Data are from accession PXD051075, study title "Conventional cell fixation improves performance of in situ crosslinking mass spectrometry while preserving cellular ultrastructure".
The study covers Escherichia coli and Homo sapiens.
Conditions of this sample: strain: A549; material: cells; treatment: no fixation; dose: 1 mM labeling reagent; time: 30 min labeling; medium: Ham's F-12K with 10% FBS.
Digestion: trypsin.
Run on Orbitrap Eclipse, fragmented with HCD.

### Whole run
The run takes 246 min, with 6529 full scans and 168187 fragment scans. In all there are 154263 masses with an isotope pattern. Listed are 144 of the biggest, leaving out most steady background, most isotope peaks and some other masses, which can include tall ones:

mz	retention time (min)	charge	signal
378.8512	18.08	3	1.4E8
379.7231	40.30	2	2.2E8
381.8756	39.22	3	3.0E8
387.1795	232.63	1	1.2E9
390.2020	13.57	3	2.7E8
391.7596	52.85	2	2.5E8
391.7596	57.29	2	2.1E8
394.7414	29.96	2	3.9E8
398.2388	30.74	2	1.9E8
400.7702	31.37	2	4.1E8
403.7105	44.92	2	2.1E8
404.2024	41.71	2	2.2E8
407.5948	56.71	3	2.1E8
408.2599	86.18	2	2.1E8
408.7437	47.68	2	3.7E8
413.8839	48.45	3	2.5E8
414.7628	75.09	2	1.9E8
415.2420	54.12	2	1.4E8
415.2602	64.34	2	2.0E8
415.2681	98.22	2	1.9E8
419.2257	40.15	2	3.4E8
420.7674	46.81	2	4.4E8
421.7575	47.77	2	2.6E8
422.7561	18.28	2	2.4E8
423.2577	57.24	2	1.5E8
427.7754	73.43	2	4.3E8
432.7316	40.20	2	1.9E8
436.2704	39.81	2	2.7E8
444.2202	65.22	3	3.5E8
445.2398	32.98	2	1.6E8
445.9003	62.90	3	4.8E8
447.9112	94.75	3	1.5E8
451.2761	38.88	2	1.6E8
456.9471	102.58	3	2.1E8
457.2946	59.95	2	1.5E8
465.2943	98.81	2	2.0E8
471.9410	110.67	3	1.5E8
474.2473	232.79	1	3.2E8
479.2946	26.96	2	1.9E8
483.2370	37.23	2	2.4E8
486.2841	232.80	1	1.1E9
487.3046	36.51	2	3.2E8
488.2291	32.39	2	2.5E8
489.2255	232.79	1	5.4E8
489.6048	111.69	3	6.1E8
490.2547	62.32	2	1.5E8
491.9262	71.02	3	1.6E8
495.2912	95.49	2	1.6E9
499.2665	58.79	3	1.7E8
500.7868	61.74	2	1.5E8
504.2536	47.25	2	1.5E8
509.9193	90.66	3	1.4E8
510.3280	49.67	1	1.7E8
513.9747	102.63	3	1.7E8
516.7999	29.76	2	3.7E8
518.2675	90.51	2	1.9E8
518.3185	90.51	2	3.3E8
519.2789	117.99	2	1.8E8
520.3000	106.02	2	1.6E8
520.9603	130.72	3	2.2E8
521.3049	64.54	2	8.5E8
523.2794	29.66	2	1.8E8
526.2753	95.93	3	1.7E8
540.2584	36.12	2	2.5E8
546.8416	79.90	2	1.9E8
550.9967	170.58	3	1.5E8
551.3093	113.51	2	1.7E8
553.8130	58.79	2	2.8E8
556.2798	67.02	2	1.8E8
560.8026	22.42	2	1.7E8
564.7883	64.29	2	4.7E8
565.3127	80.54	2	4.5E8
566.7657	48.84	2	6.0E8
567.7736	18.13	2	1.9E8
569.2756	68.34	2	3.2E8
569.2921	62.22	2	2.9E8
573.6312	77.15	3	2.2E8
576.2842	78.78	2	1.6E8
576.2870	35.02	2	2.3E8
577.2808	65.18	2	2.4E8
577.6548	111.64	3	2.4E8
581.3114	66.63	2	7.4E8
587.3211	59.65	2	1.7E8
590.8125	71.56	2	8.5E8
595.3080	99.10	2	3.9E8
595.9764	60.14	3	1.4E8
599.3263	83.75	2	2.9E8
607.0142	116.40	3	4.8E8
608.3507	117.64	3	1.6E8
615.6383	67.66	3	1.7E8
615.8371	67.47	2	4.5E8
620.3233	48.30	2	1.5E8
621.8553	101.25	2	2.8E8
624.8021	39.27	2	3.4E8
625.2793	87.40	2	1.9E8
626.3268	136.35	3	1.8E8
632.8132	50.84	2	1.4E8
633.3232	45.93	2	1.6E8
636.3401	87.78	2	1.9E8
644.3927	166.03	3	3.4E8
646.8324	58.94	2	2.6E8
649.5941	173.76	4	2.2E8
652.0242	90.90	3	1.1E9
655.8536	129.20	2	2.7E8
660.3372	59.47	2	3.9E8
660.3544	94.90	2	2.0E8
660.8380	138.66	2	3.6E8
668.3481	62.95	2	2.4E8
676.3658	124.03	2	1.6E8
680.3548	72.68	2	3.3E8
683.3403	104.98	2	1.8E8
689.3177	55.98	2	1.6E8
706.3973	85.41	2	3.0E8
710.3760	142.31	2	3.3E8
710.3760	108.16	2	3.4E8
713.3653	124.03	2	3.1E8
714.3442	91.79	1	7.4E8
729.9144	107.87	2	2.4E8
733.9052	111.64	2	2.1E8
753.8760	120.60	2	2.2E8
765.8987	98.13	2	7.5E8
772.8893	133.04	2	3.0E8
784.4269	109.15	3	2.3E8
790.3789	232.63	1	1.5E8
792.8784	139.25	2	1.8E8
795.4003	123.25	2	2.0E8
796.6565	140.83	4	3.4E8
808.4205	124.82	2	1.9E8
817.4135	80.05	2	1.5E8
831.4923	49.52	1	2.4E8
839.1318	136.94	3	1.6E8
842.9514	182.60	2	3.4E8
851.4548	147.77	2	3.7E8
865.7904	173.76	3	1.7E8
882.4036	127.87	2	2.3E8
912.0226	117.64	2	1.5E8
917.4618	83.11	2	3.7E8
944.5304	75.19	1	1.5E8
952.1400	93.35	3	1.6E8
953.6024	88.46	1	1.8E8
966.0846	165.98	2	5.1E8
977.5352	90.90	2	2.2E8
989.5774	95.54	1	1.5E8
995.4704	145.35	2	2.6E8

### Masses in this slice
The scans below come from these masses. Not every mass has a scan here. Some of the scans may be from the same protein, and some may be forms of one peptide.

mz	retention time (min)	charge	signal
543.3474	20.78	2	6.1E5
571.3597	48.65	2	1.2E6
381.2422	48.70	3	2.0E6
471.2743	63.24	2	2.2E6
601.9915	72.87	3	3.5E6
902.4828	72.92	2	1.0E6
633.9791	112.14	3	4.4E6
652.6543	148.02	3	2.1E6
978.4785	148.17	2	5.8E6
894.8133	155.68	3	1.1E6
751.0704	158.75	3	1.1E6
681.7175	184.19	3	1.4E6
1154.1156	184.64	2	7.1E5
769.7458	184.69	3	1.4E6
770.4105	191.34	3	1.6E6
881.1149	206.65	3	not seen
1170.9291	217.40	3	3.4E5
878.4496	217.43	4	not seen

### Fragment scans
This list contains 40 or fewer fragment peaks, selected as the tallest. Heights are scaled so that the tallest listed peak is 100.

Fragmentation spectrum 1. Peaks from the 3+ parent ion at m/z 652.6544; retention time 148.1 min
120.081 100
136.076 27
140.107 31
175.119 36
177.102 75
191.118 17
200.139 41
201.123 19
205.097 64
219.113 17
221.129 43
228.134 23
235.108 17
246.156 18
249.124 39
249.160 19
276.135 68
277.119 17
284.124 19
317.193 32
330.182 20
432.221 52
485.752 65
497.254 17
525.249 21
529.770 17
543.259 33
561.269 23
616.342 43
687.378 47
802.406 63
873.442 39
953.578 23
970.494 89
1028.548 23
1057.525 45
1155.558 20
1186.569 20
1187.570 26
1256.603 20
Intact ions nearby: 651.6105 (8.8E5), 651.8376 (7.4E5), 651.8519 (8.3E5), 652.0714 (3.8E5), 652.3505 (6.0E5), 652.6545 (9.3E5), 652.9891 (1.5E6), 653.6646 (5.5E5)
Ion assignments: 175.119 [y1] | 246.156 [y2] | 317.193 [y3] | 432.221 [y4] | 616.342 [y5] | 687.378 [y6] | 802.406 [y7] | 873.442 [y8] | 970.494 [y9] | 485.752 [y9²⁺] | 1057.525 [y10] | 1186.569 [y11] | 205.097 [b2] | 276.135 [b3] | 177.102 [a2] | 191.118 [internal FA-CO] | 201.123 [internal VT] | 219.113 [internal FA] | 221.129 [internal TF-CO] | 249.124 [internal TF] | 277.119 [internal FE] | 284.124 [internal PAD] | 120.081 [imm F] | 1187.570 [y11 isotope]
Match: GFAFVTFESPADAK(prop)DAAR
ID confidence: 90%
Source protein: RNA-binding motif protein, X chromosome (RBMX, P38159) (or a close relative)

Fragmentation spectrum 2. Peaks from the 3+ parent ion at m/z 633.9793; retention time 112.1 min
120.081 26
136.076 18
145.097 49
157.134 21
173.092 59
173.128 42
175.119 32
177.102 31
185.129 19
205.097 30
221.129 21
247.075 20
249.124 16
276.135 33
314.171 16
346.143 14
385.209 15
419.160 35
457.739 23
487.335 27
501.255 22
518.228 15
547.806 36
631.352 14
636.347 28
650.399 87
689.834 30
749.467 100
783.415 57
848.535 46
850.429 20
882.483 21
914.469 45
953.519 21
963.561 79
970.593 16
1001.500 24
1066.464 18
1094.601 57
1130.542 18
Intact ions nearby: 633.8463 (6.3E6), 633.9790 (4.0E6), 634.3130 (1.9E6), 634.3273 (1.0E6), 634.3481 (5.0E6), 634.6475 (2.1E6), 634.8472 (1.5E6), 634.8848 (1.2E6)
Relative to scan 1, this peptide measures about 56.03 Da lighter. The peaks in common include scan 1's b2, b3 and y1. Moved by the same mass, divided by the ion's charge: scan 1's y6 to 631.352, y9 to 914.469, y9²⁺ to 457.739, y10 to 1001.500, y11 to 1130.542.
Ion assignments: 175.119 [y1] | 631.352 [y6] | 914.469 [y9] | 457.739 [y9²⁺] | 1001.500 [y10] | 501.255 [y10²⁺] | 1130.542 [y11] | 689.834 [y13²⁺] | 205.097 [b2] | 276.135 [b3] | 177.102 [a2] | 120.081 [imm F]
Match: GFAFVTFESPADAKDAAR
ID confidence: 90%
Source protein: RNA-binding motif protein, X chromosome (RBMX, P38159) (or a close relative)

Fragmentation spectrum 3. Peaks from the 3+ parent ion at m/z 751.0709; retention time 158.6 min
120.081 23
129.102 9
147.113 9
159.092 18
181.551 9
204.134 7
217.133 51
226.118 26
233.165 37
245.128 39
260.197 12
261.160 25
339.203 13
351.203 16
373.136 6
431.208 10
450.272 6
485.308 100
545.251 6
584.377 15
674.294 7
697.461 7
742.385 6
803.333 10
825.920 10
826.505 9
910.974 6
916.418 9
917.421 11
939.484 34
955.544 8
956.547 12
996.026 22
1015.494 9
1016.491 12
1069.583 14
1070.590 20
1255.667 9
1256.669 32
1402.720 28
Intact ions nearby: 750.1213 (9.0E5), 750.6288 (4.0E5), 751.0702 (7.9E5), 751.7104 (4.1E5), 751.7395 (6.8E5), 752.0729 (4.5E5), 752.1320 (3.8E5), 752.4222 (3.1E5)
Ion assignments: 147.113 [y1] | 204.134 [y2] | 351.203 [y3] | 450.272 [y4] | 825.920 [y15²⁺] | 910.974 [y17²⁺] | 939.484 [y18²⁺] | 996.026 [y19²⁺] | 261.160 [b2] | 129.102 [y1-H2O] | 233.165 [a2] | 120.081 [imm F]
Match: LFIGGLNTETNEKALEAVFGK
ID confidence: 90%
Source protein: RNA-binding motif protein, X chromosome (RBMX, P38159)

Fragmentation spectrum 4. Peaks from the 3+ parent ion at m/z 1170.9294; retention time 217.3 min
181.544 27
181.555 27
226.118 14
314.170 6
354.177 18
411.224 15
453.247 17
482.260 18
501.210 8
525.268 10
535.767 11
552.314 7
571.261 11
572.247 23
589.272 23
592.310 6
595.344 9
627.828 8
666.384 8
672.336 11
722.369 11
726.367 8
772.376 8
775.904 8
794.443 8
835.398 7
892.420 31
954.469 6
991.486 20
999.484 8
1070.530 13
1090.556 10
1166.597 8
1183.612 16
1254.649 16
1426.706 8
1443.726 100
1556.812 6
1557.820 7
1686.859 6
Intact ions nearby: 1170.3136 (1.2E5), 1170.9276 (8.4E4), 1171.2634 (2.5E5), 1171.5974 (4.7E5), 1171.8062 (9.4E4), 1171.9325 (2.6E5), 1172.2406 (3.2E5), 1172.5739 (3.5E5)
Ion assignments: 411.224 [y3] | 525.268 [y4] | 672.336 [y5] | 835.398 [y6] | 892.420 [y7] | 991.486 [y8] | 1090.556 [y9] | 1443.726 [y12] | 722.369 [y12²⁺] | 1556.812 [y13] | 589.272 [b5] | 999.484 [b8] | 1070.530 [b9] | 535.767 [b9²⁺] | 1183.612 [b10] | 592.310 [b10²⁺] | 1254.649 [b11] | 627.828 [b11²⁺] | 1426.706 [y12-NH3] | 501.210 [b4-NH3] | 571.261 [b5-H2O] | 572.247 [b5-NH3] | 226.118 [internal PQ] | 314.170 [internal K(prop)E] | 354.177 [internal PQQ] | 453.247 [internal PQQV] | 482.260 [internal APK(prop)E] | 552.314 [internal PQQVV] | 595.344 [internal PK(prop)EAL] | 666.384 [internal PK(prop)EALA] | 1557.820 [y13 isotope]
Match: QFQNAPK(prop)EALAQC(cam)VLAEIPQQVVGYFNTYK
ID confidence: 35%
Source protein: Copine-3 (CPNE3, O75131), if the peptide is right

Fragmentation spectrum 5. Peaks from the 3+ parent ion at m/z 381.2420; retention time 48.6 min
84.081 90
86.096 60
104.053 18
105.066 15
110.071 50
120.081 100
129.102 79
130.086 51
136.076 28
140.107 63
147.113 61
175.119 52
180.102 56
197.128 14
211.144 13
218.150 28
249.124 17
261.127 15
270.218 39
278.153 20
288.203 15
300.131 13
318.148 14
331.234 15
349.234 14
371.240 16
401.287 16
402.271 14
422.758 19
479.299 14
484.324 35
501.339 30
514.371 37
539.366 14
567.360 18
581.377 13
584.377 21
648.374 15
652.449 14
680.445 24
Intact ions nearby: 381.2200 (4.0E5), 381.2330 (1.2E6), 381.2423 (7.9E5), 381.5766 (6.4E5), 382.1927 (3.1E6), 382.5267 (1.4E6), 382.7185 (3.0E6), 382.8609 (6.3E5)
Ion assignments: 147.113 [y1] | 278.153 [y2] | 422.758 [y7²⁺] | 479.299 [y8²⁺] | 129.102 [y1-H2O] | 130.086 [y1-NH3] | 261.127 [y2-NH3] | 270.218 [a2] | 371.240 [internal LTR] | 84.081 [imm K-NH3] | 86.096 [imm L/I] | 104.053 [imm M]
Match: K(prop)LTRPLVMK
ID confidence: 85%
Source protein: Copine-3 (CPNE3, O75131)

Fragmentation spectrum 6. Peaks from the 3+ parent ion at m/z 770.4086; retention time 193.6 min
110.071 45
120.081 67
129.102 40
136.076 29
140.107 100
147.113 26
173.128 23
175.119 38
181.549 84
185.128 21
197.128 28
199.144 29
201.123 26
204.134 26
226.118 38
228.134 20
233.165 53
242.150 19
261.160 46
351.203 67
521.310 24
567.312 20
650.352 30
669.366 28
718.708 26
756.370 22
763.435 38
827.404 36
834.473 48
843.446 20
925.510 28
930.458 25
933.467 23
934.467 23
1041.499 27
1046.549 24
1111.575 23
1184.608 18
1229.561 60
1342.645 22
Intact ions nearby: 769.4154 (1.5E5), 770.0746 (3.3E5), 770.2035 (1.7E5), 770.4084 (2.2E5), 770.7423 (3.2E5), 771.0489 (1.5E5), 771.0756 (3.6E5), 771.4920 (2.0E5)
Compared with scan 3, the neutral mass is about 58.01 Da heavier. The peaks in common include that scan's b2, y1, y2 and y3.
Ion assignments: 147.113 [y1] | 204.134 [y2] | 351.203 [y3] | 521.310 [y5] | 650.352 [y6] | 763.435 [y7] | 834.473 [y8] | 261.160 [b2] | 1046.549 [b10] | 129.102 [y1-H2O] | 233.165 [a2] | 228.134 [internal IGG] | 120.081 [imm F]
Match: LFIGGLNTETNEK(cm)ALEAVFGK
ID confidence: 65%
Source protein: RNA-binding motif protein, X chromosome (RBMX, P38159), if the peptide is right

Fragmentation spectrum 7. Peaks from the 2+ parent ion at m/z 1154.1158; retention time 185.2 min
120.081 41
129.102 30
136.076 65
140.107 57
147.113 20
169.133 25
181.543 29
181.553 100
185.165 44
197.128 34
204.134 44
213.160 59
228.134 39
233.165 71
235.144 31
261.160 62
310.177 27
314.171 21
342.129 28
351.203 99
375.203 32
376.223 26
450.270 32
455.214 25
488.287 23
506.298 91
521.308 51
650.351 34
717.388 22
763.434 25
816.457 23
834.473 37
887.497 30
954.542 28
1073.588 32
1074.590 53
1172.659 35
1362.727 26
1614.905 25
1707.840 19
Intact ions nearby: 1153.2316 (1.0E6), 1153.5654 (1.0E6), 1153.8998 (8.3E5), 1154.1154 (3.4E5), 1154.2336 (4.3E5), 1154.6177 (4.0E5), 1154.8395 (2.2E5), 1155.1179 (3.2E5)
Compared with scan 3, the neutral mass is about 56.03 Da heavier. The peaks in common include that scan's b2, y1, y2, y3 and y4.
Ion assignments: 147.113 [y1] | 204.134 [y2] | 351.203 [y3] | 450.270 [y4] | 521.308 [y5] | 650.351 [y6] | 763.434 [y7] | 834.473 [y8] | 1362.727 [y12] | 261.160 [b2] | 488.287 [b5] | 816.457 [b8] | 129.102 [y1-H2O] | 233.165 [a2] | 228.134 [internal IGG] | 314.171 [internal ALE] | 375.203 [internal FIGG] | 120.081 [imm F]
Match: LFIGGLNTETNEK(prop)ALEAVFGK
ID confidence: 85%
Source protein: RNA-binding motif protein, X chromosome (RBMX, P38159)

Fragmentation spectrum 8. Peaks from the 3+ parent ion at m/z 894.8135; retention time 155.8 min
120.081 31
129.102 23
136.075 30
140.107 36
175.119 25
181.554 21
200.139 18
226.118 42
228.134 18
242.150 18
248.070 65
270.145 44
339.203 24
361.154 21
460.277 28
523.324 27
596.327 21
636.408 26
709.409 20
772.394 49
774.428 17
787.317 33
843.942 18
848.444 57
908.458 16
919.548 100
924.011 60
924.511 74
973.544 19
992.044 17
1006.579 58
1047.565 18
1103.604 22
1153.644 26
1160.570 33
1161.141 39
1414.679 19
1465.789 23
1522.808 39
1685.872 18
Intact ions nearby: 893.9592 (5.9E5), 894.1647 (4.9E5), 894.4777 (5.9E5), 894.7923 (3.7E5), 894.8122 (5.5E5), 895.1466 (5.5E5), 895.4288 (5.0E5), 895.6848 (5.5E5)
Ion assignments: 175.119 [y1] | 596.327 [y5] | 709.409 [y6] | 919.548 [y8] | 460.277 [y8²⁺] | 1006.579 [y9] | 1153.644 [y10] | 1465.789 [y13] | 1522.808 [y14] | 1685.872 [y15] | 992.044 [y17²⁺] | 1161.141 [y20²⁺] | 774.428 [y20³⁺] | 248.070 [b2] | 361.154 [b3] | 1103.604 [y19-H2O²⁺] | 200.139 [internal IN-CO] | 226.118 [internal PQ] | 228.134 [internal IN] | 242.150 [internal QI] | 339.203 [internal LPQ] | 523.324 [internal PQIK(prop)] | 636.408 [internal PQIK(prop)L] | 120.081 [imm F] | 136.075 [imm Y]
Match: SC(cam)LPQIK(prop)LYGPTNFSPIINHVAR via the M+1 peak
ID confidence: 90%
Source protein: Copine-3 (CPNE3, O75131)

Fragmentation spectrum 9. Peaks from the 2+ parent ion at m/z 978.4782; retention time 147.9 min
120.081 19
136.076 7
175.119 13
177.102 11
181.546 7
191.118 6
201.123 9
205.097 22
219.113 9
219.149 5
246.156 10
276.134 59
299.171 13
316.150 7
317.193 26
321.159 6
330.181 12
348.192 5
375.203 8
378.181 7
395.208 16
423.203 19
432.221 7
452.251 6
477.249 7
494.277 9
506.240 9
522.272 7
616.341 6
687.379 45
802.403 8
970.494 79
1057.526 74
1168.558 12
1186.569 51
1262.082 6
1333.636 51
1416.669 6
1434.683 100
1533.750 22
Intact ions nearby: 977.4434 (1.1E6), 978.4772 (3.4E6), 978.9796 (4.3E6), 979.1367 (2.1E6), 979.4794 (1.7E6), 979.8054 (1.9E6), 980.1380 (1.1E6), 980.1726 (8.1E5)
The same neutral mass as scan 1, at another charge and at about the same time. The peaks in common include that scan's y3, y4, y5, y6, y7, y9, y10 and y11.
Ion assignments: 175.119 [y1] | 246.156 [y2] | 317.193 [y3] | 432.221 [y4] | 616.341 [y5] | 687.379 [y6] | 802.403 [y7] | 970.494 [y9] | 1057.526 [y10] | 1186.569 [y11] | 1333.636 [y12] | 1434.683 [y13] | 1533.750 [y14] | 205.097 [b2] | 276.134 [b3] | 423.203 [b4] | 522.272 [b5] | 1168.558 [y11-H2O] | 1416.669 [y13-H2O] | 177.102 [a2] | 395.208 [a4] | 494.277 [a5] | 191.118 [internal FA-CO] | 201.123 [internal VT] | 219.113 [internal FA] | 330.181 [internal FVT-H2O] | 348.192 [internal FVT] | 120.081 [imm F]
Match: GFAFVTFESPADAK(prop)DAAR
ID confidence: 90%
Source protein: RNA-binding motif protein, X chromosome (RBMX, P38159) (or a close relative)

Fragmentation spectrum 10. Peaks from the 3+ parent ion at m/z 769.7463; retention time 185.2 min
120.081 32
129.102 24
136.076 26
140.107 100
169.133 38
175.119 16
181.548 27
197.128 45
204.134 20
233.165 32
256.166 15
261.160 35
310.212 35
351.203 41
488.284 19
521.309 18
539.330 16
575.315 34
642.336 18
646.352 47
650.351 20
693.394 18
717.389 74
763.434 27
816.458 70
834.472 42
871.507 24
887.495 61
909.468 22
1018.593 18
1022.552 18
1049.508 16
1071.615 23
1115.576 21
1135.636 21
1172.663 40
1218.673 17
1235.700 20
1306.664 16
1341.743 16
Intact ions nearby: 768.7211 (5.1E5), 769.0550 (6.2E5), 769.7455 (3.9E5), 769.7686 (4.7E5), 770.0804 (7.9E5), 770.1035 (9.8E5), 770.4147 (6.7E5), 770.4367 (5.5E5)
Same neutral mass as scan 7, in a different charge state and at about the same time. Shared peaks include scan 7's b5, b8, y2, y3, y5, y6, y7 and y8.
Ion assignments: 204.134 [y2] | 351.203 [y3] | 521.309 [y5] | 650.351 [y6] | 763.434 [y7] | 834.472 [y8] | 1018.593 [y9] | 261.160 [b2] | 488.284 [b5] | 816.458 [b8] | 129.102 [y1-H2O] | 233.165 [a2] | 120.081 [imm F]
Match: LFIGGLNTETNEK(prop)ALEAVFGK
ID confidence: 90%
Source protein: RNA-binding motif protein, X chromosome (RBMX, P38159)

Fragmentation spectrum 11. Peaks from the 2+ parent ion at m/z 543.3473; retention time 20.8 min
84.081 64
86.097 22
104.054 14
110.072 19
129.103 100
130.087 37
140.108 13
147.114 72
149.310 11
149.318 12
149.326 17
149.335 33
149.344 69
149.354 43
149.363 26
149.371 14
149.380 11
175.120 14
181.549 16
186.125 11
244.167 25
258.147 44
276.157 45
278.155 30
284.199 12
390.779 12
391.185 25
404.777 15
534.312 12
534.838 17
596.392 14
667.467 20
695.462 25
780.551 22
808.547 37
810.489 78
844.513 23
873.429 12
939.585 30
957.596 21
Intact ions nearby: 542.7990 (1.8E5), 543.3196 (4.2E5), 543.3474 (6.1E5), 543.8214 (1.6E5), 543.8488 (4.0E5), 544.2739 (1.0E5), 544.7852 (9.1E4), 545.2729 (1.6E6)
Ion assignments: 147.114 [y1] | 278.155 [y2] | 844.513 [y7] | 957.596 [y8] | 596.392 [b5] | 808.547 [b7] | 404.777 [b7²⁺] | 939.585 [b8] | 129.103 [y1-H2O] | 130.087 [y1-NH3] | 780.551 [a7] | 534.838 [parent-NH3²⁺] | 84.081 [imm K-NH3] | 86.097 [imm L/I] | 104.054 [imm M]
Match: KLTRPLVMK
ID confidence: 98%
Source protein: Copine-3 (CPNE3, O75131)

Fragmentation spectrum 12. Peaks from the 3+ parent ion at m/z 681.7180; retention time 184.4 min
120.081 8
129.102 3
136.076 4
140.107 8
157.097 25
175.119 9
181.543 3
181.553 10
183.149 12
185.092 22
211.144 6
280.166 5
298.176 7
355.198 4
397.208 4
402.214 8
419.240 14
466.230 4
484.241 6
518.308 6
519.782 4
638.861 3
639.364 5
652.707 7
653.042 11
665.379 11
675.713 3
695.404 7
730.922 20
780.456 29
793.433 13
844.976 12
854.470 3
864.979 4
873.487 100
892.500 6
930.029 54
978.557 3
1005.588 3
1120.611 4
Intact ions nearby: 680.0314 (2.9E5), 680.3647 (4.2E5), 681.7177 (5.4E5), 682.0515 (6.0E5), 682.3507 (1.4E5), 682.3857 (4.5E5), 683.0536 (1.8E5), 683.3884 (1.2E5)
Ion assignments: 175.119 [y1] | 419.240 [y3] | 518.308 [y4] | 665.379 [y5] | 793.433 [y6] | 892.500 [y7] | 1005.588 [y8] | 1120.611 [y9] | 638.861 [y10²⁺] | 695.404 [y11²⁺] | 730.922 [y12²⁺] | 780.456 [y13²⁺] | 844.976 [y14²⁺] | 873.487 [y15²⁺] | 930.029 [y16²⁺] | 978.557 [y17²⁺] | 652.707 [y17³⁺] | 185.092 [b2] | 298.176 [b3] | 355.198 [b4] | 484.241 [b5] | 519.782 [b10²⁺] | 402.214 [y3-NH3] | 864.979 [y15-NH3²⁺] | 280.166 [b3-H2O] | 466.230 [b5-H2O] | 157.097 [a2] | 675.713 [parent-H2O³⁺] | 183.149 [internal PL-CO] | 211.144 [internal PL] | 397.208 [internal PLGE] | 120.081 [imm F] | 639.364 [y10²⁺ isotope] | 653.042 [y17³⁺ isotope]
Match: SPLGEVAIRDIVQFVPFR
ID confidence: 99%
Source protein: Copine-3 (CPNE3, O75131)

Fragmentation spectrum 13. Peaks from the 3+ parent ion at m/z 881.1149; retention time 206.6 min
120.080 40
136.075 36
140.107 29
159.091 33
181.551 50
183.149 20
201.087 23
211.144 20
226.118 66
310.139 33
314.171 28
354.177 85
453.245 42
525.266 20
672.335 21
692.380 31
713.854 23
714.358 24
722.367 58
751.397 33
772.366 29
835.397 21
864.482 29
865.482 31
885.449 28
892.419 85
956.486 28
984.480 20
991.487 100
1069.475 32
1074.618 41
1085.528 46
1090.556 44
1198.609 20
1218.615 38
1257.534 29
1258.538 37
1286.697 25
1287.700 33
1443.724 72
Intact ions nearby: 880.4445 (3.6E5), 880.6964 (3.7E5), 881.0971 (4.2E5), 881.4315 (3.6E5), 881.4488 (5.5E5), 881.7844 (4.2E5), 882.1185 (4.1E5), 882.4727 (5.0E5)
Ion assignments: 525.266 [y4] | 672.335 [y5] | 835.397 [y6] | 892.419 [y7] | 991.487 [y8] | 1090.556 [y9] | 1218.615 [y10] | 1443.724 [y12] | 722.367 [y12²⁺] | 201.087 [b2] | 314.171 [b3] | 772.366 [b7] | 885.449 [b8] | 956.486 [b9] | 1085.528 [b10] | 1198.609 [b11] | 713.854 [y12-NH3²⁺] | 183.149 [internal IP-CO] | 211.144 [internal IP] | 226.118 [internal PQ] | 354.177 [internal PQQ] | 453.245 [internal PQQV] | 120.080 [imm F] | 136.075 [imm Y] | 714.358 [y12-NH3²⁺ isotope]
Match: EALAQC(cam)VLAEIPQQVVGYFNTYK
ID confidence: 98%
Source protein: Copine-3 (CPNE3, O75131)

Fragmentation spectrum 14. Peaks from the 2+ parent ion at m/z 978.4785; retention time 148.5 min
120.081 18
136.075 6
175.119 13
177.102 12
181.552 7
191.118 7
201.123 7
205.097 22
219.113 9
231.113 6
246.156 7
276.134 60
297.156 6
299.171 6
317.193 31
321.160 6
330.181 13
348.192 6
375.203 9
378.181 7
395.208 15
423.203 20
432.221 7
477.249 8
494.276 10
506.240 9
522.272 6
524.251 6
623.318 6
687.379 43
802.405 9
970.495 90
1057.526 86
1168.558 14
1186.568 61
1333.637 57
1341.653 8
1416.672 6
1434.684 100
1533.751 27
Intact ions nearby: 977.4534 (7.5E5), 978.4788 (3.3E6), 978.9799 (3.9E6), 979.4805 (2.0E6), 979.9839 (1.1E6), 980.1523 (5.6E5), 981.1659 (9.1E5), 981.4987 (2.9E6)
Same precursor as scan 9. The peaks in common include that scan's y6, y7, y9, y10, y11, y12, y13 and y14.
Ion assignments: 175.119 [y1] | 246.156 [y2] | 317.193 [y3] | 432.221 [y4] | 687.379 [y6] | 802.405 [y7] | 970.495 [y9] | 1057.526 [y10] | 1186.568 [y11] | 1333.637 [y12] | 1434.684 [y13] | 1533.751 [y14] | 205.097 [b2] | 276.134 [b3] | 423.203 [b4] | 522.272 [b5] | 623.318 [b6] | 1168.558 [y11-H2O] | 1416.672 [y13-H2O] | 177.102 [a2] | 395.208 [a4] | 494.276 [a5] | 191.118 [internal FA-CO] | 201.123 [internal VT] | 219.113 [internal FA] | 330.181 [internal FVT-H2O] | 348.192 [internal FVT] | 120.081 [imm F]
Match: GFAFVTFESPADAK(prop)DAAR
ID confidence: 90%
Source protein: RNA-binding motif protein, X chromosome (RBMX, P38159) (or a close relative)

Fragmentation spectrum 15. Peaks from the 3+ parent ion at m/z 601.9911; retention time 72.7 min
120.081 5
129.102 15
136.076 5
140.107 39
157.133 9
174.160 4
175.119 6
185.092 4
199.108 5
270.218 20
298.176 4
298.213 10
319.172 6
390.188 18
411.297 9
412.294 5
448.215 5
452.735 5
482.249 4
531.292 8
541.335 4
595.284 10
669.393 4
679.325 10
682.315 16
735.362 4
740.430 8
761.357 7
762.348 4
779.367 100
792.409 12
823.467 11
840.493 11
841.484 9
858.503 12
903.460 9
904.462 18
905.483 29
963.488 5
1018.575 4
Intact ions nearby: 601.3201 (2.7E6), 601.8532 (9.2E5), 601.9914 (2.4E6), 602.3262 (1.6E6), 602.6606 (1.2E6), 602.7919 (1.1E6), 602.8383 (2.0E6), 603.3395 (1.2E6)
Ion assignments: 175.119 [y1] | 319.172 [y3] | 448.215 [y4] | 595.284 [y5] | 682.315 [y6] | 779.367 [y7] | 390.188 [y7²⁺] | 963.488 [y8] | 482.249 [y8²⁺] | 412.294 [b4] | 541.335 [b5] | 669.393 [b6] | 740.430 [b7] | 841.484 [b8] | 761.357 [y7-H2O] | 762.348 [y7-NH3] | 823.467 [b8-H2O] | 157.133 [a2] | 185.092 [internal PS] | 120.081 [imm F]
Match: AIKVEQATK(prop)PSFESGR
ID confidence: 90%
Source protein: RNA-binding motif protein, X chromosome (RBMX, P38159)

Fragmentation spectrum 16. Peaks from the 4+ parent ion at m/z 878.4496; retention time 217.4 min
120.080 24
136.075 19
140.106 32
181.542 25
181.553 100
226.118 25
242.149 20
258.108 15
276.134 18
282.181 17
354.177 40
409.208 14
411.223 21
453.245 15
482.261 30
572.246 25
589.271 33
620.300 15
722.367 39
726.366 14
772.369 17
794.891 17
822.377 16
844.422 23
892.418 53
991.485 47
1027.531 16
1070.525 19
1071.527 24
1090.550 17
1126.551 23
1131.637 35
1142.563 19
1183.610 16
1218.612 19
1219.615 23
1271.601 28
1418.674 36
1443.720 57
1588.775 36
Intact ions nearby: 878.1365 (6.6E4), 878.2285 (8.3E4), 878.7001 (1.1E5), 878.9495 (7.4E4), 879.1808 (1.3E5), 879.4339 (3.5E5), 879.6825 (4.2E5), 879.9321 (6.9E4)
Ion assignments: 411.223 [y3] | 892.418 [y7] | 991.485 [y8] | 1090.550 [y9] | 1218.612 [y10] | 1443.720 [y12] | 722.367 [y12²⁺] | 276.134 [b2] | 589.271 [b5] | 1070.525 [b9] | 1183.610 [b10] | 572.246 [b5-NH3] | 354.177 [internal PQQ] | 453.245 [internal PQQV] | 482.261 [internal APK(prop)E] | 120.080 [imm F] | 136.075 [imm Y] | 1071.527 [b9 isotope] | 1219.615 [y10 isotope]
Match: QFQNAPK(prop)EALAQC(cam)VLAEIPQQVVGYFNTYK
ID confidence: 35%
Source protein: Copine-3 (CPNE3, O75131), if the peptide is right

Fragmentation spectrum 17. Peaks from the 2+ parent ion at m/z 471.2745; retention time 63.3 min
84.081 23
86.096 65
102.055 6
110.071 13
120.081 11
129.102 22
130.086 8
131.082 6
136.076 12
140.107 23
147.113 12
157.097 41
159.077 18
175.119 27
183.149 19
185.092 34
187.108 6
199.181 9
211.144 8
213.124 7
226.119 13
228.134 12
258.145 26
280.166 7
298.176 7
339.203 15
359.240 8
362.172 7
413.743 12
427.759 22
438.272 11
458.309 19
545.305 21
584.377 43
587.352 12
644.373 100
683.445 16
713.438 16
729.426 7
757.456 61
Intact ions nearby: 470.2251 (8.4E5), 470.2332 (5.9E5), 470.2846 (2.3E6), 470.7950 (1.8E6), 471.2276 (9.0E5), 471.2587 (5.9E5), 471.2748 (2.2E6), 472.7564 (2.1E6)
Against scan 12, the neutral mass is about 1101.60 Da lighter. The peaks in common include scan 12's b2, b3 and y1. Shifted by that mass, divided by the ion's charge: scan 12's y17²⁺ to 427.759 (y8²⁺ here).
Ion assignments: 175.119 [y1] | 359.240 [y3] | 458.309 [y4] | 587.352 [y5] | 644.373 [y6] | 757.456 [y7] | 427.759 [y8²⁺] | 185.092 [b2] | 298.176 [b3] | 280.166 [b3-H2O] | 157.097 [a2] | 183.149 [internal PL-CO] | 211.144 [internal PL] | 86.096 [imm L/I] | 102.055 [imm E]
Match: SPLGEVAIR
ID confidence: 99%
Source protein: Copine-3 (CPNE3, O75131)

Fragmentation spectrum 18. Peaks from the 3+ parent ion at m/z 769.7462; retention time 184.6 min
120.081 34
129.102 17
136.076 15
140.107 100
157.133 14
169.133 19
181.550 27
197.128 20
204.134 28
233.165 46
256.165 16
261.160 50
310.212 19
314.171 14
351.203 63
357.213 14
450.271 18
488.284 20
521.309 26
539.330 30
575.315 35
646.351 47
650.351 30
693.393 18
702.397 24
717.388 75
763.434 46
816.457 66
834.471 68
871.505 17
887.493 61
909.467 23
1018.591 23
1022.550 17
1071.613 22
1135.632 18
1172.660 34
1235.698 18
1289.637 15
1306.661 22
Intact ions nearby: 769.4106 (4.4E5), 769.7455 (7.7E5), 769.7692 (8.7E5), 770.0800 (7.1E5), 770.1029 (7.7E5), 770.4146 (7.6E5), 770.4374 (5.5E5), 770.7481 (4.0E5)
The same neutral mass as scan 7, in a different charge state. Recurring here: that scan's b8, y2, y3, y4, y5, y6, y7 and y8.
Ion assignments: 204.134 [y2] | 351.203 [y3] | 450.271 [y4] | 521.309 [y5] | 650.351 [y6] | 763.434 [y7] | 834.471 [y8] | 1018.591 [y9] | 261.160 [b2] | 488.284 [b5] | 816.457 [b8] | 1289.637 [b12] | 129.102 [y1-H2O] | 233.165 [a2] | 256.165 [internal K(prop)A] | 314.171 [internal EK(prop)] | 120.081 [imm F]
Match: LFIGGLNTETNEK(prop)ALEAVFGK
ID confidence: 90%
Source protein: RNA-binding motif protein, X chromosome (RBMX, P38159)

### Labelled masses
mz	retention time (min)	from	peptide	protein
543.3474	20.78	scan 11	KLTRPLVMK	CPNE3
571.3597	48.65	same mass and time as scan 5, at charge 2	K(prop)LTRPLVMK	CPNE3
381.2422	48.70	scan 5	K(prop)LTRPLVMK	CPNE3
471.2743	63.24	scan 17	SPLGEVAIR	CPNE3
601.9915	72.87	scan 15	AIKVEQATK(prop)PSFESGR	RBMX
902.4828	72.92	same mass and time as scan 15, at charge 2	AIKVEQATK(prop)PSFESGR	RBMX
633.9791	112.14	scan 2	GFAFVTFESPADAKDAAR	RBMX (or a close relative)
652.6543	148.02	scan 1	GFAFVTFESPADAK(prop)DAAR	RBMX (or a close relative)
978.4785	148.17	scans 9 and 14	GFAFVTFESPADAK(prop)DAAR	RBMX (or a close relative)
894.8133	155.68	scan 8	SC(cam)LPQIK(prop)LYGPTNFSPIINHVAR via the M+1 peak	CPNE3
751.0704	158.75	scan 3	LFIGGLNTETNEKALEAVFGK	RBMX
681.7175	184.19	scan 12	SPLGEVAIRDIVQFVPFR	CPNE3
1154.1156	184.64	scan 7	LFIGGLNTETNEK(prop)ALEAVFGK	RBMX
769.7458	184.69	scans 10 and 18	LFIGGLNTETNEK(prop)ALEAVFGK	RBMX
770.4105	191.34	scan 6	LFIGGLNTETNEK(cm)ALEAVFGK (uncertain)	RBMX, if the peptide is right
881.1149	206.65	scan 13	EALAQC(cam)VLAEIPQQVVGYFNTYK	CPNE3
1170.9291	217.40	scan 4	QFQNAPK(prop)EALAQC(cam)VLAEIPQQVVGYFNTYK (only a guess)	CPNE3, if the peptide is right
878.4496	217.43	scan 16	QFQNAPK(prop)EALAQC(cam)VLAEIPQQVVGYFNTYK (only a guess)	CPNE3, if the peptide is right

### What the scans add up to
- Scans 1, 2, 3, 7, 9, 10, 14, 15 and 18: 3 peptides of RNA-binding motif protein, X chromosome (RBMX, P38159). These scans cover residues 10-30, 50-67 and 78-93 of its 391 residues. 1 of the peptides could also come from a close relative. Scan 6 may belong here too.
- Scans 5, 8, 11, 12, 13 and 17: 5 peptides of Copine-3 (CPNE3, O75131). These scans cover residues 110-118, 384-406, 476-493 and 501-523 of its 537 residues. Scans 4 and 16 may belong here too.